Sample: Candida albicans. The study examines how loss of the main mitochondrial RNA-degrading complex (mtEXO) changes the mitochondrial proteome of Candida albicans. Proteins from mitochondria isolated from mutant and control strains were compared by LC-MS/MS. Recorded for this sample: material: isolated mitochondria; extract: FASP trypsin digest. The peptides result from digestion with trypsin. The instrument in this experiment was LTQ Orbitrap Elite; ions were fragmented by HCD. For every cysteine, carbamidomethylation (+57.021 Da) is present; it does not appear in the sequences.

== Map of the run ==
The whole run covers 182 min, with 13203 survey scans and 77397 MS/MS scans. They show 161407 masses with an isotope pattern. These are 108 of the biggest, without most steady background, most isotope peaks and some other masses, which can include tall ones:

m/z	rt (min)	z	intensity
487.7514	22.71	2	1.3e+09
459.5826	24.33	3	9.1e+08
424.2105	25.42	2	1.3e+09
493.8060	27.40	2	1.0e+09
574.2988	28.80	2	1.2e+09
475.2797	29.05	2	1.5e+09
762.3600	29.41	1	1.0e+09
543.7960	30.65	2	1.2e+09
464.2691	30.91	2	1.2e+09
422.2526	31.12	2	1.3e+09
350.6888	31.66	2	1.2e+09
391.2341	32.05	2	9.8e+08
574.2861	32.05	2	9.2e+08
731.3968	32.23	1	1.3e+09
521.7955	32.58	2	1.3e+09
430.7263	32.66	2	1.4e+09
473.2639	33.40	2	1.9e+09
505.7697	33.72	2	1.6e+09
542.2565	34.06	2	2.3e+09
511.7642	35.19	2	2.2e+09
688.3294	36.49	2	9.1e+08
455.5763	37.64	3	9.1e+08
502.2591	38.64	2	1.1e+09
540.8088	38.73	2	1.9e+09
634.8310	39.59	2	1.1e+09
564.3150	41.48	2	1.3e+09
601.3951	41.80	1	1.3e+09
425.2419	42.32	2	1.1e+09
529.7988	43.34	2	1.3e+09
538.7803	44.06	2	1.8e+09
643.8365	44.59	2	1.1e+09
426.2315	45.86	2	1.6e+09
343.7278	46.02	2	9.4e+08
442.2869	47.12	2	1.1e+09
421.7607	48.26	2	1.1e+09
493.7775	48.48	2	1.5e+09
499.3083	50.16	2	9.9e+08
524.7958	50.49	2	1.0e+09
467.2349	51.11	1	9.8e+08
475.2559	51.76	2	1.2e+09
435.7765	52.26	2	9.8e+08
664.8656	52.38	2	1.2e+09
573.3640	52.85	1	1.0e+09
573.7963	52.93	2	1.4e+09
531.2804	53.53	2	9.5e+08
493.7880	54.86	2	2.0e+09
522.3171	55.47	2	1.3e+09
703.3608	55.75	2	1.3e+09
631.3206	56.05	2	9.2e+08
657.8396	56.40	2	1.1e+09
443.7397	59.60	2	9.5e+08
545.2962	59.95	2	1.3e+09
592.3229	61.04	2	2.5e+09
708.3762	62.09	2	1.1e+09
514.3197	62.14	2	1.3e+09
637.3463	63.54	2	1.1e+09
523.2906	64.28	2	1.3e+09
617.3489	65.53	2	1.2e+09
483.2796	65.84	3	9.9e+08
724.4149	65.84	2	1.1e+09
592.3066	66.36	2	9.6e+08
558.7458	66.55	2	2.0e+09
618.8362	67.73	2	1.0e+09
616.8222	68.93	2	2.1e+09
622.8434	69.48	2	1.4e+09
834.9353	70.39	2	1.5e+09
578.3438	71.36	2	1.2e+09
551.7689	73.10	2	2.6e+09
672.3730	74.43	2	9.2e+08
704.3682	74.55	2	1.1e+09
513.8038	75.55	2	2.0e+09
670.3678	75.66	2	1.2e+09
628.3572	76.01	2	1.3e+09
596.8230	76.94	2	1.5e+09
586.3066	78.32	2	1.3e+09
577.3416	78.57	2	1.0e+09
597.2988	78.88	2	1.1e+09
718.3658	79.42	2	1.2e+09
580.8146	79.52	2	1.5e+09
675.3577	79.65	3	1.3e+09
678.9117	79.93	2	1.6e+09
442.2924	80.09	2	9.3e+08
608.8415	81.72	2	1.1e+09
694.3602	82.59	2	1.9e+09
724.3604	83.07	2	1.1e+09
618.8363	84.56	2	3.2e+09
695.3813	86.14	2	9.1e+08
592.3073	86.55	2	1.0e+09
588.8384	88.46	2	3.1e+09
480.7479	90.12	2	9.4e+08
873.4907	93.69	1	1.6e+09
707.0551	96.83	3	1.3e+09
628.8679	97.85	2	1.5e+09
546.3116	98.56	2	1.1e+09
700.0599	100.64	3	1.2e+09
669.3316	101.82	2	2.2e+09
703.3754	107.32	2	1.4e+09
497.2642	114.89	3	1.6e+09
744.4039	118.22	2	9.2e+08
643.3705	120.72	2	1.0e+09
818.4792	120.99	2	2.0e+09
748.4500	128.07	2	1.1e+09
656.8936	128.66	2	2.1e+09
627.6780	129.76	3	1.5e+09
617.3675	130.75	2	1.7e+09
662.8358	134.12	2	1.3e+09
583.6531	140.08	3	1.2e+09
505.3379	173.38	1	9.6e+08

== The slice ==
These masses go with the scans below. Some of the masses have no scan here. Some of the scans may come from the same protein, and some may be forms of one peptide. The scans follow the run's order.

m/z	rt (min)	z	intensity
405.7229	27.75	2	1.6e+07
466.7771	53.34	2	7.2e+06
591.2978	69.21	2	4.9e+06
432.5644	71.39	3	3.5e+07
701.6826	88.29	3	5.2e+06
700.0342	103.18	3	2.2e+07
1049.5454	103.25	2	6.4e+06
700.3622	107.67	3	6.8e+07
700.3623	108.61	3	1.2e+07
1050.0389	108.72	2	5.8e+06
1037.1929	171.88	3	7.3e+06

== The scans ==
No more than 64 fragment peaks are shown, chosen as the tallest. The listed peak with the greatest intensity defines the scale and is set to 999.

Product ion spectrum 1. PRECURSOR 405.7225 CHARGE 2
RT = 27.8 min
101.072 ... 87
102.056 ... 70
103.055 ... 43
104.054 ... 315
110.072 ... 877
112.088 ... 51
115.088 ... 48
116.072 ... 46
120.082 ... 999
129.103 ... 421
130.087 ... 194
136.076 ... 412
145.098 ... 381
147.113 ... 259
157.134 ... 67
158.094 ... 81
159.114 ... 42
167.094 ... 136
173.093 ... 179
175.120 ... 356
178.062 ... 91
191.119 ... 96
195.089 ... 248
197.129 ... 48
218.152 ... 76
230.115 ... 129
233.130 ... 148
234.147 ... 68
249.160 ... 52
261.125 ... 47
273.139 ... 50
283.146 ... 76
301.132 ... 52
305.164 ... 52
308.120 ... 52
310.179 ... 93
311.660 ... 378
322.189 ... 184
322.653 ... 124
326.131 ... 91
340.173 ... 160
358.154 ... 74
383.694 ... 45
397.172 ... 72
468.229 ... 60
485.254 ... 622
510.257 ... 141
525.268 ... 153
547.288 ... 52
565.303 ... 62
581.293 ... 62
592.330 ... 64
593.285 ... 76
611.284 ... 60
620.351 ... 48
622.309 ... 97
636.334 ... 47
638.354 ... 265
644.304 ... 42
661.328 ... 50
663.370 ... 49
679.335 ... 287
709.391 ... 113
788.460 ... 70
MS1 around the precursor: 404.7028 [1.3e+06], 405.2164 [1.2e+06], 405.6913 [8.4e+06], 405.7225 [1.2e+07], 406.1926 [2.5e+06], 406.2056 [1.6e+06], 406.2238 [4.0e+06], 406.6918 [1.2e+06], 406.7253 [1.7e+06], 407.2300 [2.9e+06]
Shortlist: {"KYEATAK": "40%", "FASGTLSK": "25%"}
Protein: Ubiquitin-conjugating enzyme E2 4 (UBC4, P43102), if the peptide is right
Matched peaks under the best match: 147.113 y1, 218.152 y2, 593.285 b5, 129.103 y1-H2O, 130.087 y1-NH3, 102.056 E immonium, 136.076 Y immonium

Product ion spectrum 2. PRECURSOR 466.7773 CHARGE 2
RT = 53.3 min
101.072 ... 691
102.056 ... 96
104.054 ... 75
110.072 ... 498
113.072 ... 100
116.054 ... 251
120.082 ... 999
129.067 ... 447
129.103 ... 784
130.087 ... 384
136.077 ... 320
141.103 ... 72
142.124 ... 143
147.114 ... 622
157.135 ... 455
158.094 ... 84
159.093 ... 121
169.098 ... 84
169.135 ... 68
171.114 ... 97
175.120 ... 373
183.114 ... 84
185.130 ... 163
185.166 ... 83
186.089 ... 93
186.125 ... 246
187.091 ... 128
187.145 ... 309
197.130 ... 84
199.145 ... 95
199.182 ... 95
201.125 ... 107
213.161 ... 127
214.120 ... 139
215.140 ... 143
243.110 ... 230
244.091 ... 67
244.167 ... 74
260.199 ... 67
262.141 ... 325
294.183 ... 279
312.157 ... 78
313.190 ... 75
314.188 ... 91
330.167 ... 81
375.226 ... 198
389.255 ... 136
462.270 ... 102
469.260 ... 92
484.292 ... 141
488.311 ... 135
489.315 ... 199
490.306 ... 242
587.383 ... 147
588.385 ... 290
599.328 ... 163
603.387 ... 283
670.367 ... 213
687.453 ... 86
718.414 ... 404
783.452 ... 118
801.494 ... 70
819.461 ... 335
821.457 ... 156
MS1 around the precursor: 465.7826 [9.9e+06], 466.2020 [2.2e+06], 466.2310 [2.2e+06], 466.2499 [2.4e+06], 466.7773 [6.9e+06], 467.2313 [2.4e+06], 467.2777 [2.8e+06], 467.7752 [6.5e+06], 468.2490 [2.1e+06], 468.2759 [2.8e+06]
Shortlist: {"ITDITLTR": "99%"}
Protein: Initiation-specific alpha-1,6-mannosyltransferase (OCH1, Q5A4E3)
Matched peaks: 175.120 y1, 389.255 y3, 490.306 y4, 603.387 y5, 718.414 y6, 819.461 y7, 215.140 b2, 330.167 b3, 158.094 y1-NH3, 197.130 b2-H2O, 312.157 b3-H2O, 187.145 a2

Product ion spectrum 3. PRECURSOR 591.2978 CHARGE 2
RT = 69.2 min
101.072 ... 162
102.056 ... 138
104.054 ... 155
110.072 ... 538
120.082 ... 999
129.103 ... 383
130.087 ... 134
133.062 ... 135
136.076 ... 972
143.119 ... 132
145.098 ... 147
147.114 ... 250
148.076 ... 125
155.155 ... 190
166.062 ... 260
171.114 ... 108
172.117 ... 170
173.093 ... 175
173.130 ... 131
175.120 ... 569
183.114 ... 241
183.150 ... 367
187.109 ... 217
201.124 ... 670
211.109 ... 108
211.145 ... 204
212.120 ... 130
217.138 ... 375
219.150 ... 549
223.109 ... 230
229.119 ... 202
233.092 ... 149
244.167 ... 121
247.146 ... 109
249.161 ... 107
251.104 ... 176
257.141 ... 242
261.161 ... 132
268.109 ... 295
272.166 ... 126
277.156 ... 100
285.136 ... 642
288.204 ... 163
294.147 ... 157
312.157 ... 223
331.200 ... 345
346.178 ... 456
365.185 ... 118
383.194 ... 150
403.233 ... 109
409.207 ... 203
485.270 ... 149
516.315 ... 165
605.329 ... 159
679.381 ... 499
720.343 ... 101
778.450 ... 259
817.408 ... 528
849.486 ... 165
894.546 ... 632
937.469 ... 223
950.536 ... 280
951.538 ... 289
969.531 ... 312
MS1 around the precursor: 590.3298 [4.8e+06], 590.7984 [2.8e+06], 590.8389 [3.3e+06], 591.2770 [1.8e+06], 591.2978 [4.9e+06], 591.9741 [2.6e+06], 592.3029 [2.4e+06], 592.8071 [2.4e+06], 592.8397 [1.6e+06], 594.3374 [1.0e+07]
Shortlist: {"YSLPDESTLR selected as M+1": "99%"}
Protein: Initiation-specific alpha-1,6-mannosyltransferase (OCH1, Q5A4E3)
Matched peaks: 175.120 y1, 288.204 y2, 605.329 y5, 817.408 y7, 409.207 y7^2+, 251.104 b2, 233.092 b2-H2O, 346.178 b3-H2O, 223.109 a2, 102.056 E immonium, 136.076 Y immonium

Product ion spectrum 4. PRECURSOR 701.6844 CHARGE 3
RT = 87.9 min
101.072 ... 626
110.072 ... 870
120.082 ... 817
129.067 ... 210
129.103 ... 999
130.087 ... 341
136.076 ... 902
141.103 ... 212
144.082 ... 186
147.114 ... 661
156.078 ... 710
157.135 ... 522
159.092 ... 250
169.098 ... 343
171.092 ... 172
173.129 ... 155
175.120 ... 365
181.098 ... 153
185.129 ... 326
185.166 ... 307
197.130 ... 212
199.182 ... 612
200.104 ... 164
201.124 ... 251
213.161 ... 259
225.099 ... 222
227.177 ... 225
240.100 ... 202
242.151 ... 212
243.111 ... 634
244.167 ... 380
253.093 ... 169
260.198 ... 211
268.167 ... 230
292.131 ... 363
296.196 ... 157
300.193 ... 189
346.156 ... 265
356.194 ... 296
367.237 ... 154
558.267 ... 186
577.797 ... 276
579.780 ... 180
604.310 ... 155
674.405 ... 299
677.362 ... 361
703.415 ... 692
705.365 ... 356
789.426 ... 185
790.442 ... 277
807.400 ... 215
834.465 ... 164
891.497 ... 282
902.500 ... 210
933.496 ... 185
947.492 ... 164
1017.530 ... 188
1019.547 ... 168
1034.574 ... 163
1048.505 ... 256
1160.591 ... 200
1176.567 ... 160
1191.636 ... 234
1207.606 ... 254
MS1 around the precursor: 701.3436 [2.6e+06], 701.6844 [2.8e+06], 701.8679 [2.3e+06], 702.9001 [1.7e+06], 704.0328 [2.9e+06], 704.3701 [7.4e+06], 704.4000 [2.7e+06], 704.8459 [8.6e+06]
Shortlist: {"QQLSYQFPYDESKPFPK selected as M+1": "85%"}
Protein: Initiation-specific alpha-1,6-mannosyltransferase (OCH1, Q5A4E3)
Matched peaks: 147.114 y1, 244.167 y2, 703.415 y6, 947.492 y8, 1207.606 y10, 604.310 y10^2+, 129.103 y1-H2O, 130.087 y1-NH3, 240.100 b2-NH3, 101.072 a1, 120.082 F immonium, 136.076 Y immonium

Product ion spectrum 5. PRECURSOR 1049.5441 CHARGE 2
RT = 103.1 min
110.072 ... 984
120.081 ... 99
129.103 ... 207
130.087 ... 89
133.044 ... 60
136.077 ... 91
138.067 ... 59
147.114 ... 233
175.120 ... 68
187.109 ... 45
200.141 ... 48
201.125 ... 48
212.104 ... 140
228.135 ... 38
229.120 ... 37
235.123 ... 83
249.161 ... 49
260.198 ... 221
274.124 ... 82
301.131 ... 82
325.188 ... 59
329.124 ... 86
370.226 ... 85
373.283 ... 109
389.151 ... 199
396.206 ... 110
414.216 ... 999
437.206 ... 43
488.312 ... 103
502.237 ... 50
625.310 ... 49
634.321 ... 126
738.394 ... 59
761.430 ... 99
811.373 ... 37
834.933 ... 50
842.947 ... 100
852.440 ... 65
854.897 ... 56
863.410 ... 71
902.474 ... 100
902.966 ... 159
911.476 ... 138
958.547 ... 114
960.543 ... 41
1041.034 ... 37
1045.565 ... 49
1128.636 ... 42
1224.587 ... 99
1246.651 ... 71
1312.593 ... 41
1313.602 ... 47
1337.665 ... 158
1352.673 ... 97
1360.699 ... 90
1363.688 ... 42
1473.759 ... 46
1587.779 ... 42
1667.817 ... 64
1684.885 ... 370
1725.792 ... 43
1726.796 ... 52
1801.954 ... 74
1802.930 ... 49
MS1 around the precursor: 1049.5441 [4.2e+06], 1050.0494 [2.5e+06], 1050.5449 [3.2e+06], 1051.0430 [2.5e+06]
Shortlist: {"IYHPNINSNGNICLDILK": "99%"}
Protein: Ubiquitin-conjugating enzyme E2 4 (UBC4, P43102)
Matched peaks: 147.114 y1, 260.198 y2, 373.283 y3, 488.312 y4, 761.430 y6, 1045.565 y9, 1246.651 y11, 1360.699 y12, 1473.759 y13, 1684.885 y15, 842.947 y15^2+, 911.476 y16^2+, 414.216 b3, 625.310 b5, 738.394 b6, 852.440 b7, 1224.587 b11, 1337.665 b12, 1725.792 b15, 863.410 b15^2+, 129.103 y1-H2O, 130.087 y1-NH3, 902.474 y16-H2O^2+, 902.966 y16-NH3^2+, 396.206 b3-H2O, 854.897 b15-NH3^2+, 249.161 a2, 1041.034 precursor-NH3^2+, 200.141 internal NI-CO, 201.125 internal LD-CO, 212.104 internal PN, 228.135 internal NI, 229.120 internal LD, 235.123 internal HP, 274.124 internal IC, 301.131 internal YH, 325.188 internal PNI, 389.151 internal CLD, 502.237 internal ICLD, 110.072 H immonium, 133.044 C(cam) immonium, 136.077 Y immonium, 1726.796 b15 M+1

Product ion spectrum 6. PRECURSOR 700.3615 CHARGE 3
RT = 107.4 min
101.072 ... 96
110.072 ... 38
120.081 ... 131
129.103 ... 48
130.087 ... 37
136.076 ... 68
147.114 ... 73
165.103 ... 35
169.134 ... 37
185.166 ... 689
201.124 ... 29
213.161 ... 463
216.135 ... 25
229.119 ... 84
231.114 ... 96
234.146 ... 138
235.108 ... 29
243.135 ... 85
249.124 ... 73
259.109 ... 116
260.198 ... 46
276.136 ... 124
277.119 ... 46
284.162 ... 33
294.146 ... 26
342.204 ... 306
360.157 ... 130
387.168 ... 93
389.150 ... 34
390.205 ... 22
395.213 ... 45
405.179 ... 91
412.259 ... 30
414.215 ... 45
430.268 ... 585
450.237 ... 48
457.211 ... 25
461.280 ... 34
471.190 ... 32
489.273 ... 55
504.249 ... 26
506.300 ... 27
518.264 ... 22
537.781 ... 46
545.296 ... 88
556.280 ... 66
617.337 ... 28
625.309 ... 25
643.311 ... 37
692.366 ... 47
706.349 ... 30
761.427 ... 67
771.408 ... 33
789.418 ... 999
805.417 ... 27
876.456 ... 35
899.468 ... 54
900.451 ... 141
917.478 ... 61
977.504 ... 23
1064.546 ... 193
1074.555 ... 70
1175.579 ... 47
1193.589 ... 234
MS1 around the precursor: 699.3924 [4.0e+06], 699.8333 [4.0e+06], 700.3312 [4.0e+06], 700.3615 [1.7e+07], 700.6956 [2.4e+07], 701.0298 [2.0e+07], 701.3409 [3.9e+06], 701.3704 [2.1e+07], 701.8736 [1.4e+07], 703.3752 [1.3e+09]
Relative to scan 5, the neutral mass is about 0.99 Da heavier. Shared peaks include that scan's b3, b5, y1, y2 and y6.
Shortlist: {"IYHPNINSN[Deamidated]GNICLDILK": "55%", "IYHPNIN[Deamidated]SNGNICLDILK": "10%", "IYHPNINSNGN[Deamidated]ICLDILK": "10%"}
Protein: Ubiquitin-conjugating enzyme E2 4 (UBC4, P43102), if the peptide is right
Matched peaks under the best match: 147.114 y1, 260.198 y2, 761.427 y6, 414.215 b3, 625.309 b5, 129.103 y1-H2O, 130.087 y1-NH3, 110.072 H immonium, 136.076 Y immonium

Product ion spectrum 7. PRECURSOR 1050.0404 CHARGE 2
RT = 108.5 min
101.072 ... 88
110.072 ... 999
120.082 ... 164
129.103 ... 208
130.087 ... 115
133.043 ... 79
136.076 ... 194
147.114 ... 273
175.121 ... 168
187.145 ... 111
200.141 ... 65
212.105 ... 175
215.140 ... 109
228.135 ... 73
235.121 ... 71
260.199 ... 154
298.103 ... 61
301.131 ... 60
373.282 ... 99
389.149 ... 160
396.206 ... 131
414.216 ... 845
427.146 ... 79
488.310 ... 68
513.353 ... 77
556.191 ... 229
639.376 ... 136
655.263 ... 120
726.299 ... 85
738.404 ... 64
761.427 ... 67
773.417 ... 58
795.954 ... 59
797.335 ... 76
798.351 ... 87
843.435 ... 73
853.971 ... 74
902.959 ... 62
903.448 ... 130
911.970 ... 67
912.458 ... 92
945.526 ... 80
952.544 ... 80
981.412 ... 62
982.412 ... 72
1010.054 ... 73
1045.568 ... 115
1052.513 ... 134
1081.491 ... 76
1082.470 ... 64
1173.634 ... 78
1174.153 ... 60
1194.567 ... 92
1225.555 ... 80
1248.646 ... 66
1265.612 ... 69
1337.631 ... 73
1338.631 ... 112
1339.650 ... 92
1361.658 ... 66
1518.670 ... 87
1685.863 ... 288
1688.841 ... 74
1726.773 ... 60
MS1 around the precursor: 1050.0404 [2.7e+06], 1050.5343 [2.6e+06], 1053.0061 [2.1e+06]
Relative to scan 5, this peptide measures about 0.99 Da heavier. Recurring here: scan 5's b3, b6, y1, y2, y3, y4, y6 and y9. Shifted by that mass, divided by the ion's charge: that scan's b11 to 1225.555, y15 to 1685.863, y15^2+ to 843.435, y16^2+ to 911.970.
Shortlist: {"IYHPNINSN[Deamidated]GNICLDILK": "85%", "IYHPNIN[Deamidated]SNGNICLDILK": "10%"}
Protein: Ubiquitin-conjugating enzyme E2 4 (UBC4, P43102)
Matched peaks under the best match: 147.114 y1, 260.199 y2, 373.282 y3, 488.310 y4, 761.427 y6, 1045.568 y9, 1685.863 y15, 843.435 y15^2+, 911.970 y16^2+, 414.216 b3, 738.404 b6, 1225.555 b11, 129.103 y1-H2O, 130.087 y1-NH3, 902.959 y16-H2O^2+, 903.448 y16-NH3^2+, 396.206 b3-H2O, 200.141 internal NI-CO, 212.105 internal PN, 228.135 internal NI, 235.121 internal HP, 301.131 internal YH, 389.149 internal CLD, 110.072 H immonium, 133.043 C(cam) immonium, 136.076 Y immonium

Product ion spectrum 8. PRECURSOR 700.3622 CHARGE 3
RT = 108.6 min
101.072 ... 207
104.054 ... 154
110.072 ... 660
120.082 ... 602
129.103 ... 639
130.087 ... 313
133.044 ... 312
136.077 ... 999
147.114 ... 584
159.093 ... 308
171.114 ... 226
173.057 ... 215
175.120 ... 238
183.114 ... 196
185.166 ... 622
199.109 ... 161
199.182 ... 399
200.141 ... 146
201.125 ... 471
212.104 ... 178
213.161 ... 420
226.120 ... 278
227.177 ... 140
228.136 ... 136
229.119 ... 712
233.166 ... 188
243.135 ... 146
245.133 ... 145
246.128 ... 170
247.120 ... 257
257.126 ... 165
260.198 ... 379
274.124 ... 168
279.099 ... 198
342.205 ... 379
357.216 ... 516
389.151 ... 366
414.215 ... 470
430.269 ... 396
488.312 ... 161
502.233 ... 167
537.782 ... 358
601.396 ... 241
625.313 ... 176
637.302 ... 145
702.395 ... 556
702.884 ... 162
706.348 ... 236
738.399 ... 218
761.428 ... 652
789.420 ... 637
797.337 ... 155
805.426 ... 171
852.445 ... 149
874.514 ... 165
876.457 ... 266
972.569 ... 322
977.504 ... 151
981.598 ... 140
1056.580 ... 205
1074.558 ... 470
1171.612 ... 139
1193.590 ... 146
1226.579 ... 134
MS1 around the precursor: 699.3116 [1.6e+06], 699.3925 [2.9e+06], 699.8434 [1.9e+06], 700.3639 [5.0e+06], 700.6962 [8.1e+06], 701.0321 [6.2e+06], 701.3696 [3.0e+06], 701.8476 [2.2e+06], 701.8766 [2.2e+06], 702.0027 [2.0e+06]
Same neutral mass as scan 7, at another charge and at about the same time. Shared peaks include that scan's b3, b6, y1, y2, y4 and y6.
Shortlist: {"IYHPNINSN[Deamidated]GNICLDILK": "80%", "IYHPNINSNGN[Deamidated]ICLDILK": "10%"}
Protein: Ubiquitin-conjugating enzyme E2 4 (UBC4, P43102)
Matched peaks under the best match: 147.114 y1, 260.198 y2, 488.312 y4, 601.396 y5, 761.428 y6, 874.514 y7, 414.215 b3, 625.313 b5, 738.399 b6, 852.445 b7, 129.103 y1-H2O, 130.087 y1-NH3, 342.205 internal LDI, 389.151 internal CLD, 502.233 internal ICLD, 110.072 H immonium, 133.044 C(cam) immonium, 136.077 Y immonium

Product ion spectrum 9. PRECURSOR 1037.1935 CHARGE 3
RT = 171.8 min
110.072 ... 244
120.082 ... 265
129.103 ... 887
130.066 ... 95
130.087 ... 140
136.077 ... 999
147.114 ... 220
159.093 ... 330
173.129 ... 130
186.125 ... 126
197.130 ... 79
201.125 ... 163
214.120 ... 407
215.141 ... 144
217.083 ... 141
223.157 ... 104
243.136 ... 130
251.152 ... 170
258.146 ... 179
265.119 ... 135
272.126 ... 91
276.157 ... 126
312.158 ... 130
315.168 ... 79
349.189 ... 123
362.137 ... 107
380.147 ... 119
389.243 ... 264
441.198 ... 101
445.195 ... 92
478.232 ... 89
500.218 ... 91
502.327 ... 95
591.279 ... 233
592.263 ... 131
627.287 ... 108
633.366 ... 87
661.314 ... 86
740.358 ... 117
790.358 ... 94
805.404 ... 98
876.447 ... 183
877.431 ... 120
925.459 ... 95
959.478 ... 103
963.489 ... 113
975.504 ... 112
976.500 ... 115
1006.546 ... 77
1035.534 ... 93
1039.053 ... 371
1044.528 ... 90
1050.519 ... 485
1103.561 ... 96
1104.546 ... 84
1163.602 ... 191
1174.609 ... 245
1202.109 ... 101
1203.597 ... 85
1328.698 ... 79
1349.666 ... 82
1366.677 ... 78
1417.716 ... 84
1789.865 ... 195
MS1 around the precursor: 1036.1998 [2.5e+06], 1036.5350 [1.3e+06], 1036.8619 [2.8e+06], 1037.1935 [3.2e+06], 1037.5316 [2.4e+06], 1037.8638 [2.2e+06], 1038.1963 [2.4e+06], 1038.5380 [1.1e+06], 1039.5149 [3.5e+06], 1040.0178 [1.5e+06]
Shortlist: {"GGVYTDIDTVGLKPVDEWISNSEMILEK selected as M+1": "99%"}
Protein: Initiation-specific alpha-1,6-mannosyltransferase (OCH1, Q5A4E3)
Matched peaks: 147.114 y1, 276.157 y2, 389.243 y3, 502.327 y4, 633.366 y5, 963.489 y8, 1050.519 y9, 1163.602 y10, 1349.666 y11, 1789.865 y15, 959.478 y16^2+, 1044.528 y18^2+, 1202.109 y21^2+, 1366.677 y24^2+, 214.120 b3, 478.232 b5, 129.103 y1-H2O, 130.087 y1-NH3, 258.146 y2-H2O, 130.066 y2-NH3^2+, 1035.534 y18-H2O^2+, 186.125 a3, 173.129 internal TV-CO, 197.130 internal PV, 201.125 internal TV, 215.141 internal LE-CO, 217.083 internal TD, 243.136 internal LE, 265.119 internal YT, 312.158 internal PVD, 315.168 internal ISN, 362.137 internal YTD-H2O, 380.147 internal YTD, 441.198 internal PVDE, 445.195 internal TDID, 136.077 Y immonium, 159.093 W immonium

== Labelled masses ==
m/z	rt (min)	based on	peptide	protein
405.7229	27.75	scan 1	KYEATAK (only a guess)	UBC4, if the peptide is right
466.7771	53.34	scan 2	ITDITLTR	OCH1
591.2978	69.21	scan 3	YSLPDESTLR selected as M+1	OCH1
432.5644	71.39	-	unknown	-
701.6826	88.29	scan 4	QQLSYQFPYDESKPFPK selected as M+1	OCH1
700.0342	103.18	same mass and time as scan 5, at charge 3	IYHPNINSNGNICLDILK	UBC4
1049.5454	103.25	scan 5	IYHPNINSNGNICLDILK	UBC4
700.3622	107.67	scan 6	IYHPNINSN[Deamidated]GNICLDILK (uncertain)	UBC4, if the peptide is right
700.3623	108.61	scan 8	IYHPNINSN[Deamidated]GNICLDILK (site uncertain)	UBC4
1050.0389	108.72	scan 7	IYHPNINSN[Deamidated]GNICLDILK (site uncertain)	UBC4
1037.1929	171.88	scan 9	GGVYTDIDTVGLKPVDEWISNSEMILEK selected as M+1	OCH1

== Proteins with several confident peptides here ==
- Scans 2, 3, 4 and 9: 4 peptides of Initiation-specific alpha-1,6-mannosyltransferase (OCH1, Q5A4E3). These scans cover residues 75-101, 184-211 and 261-268 of its 385 residues.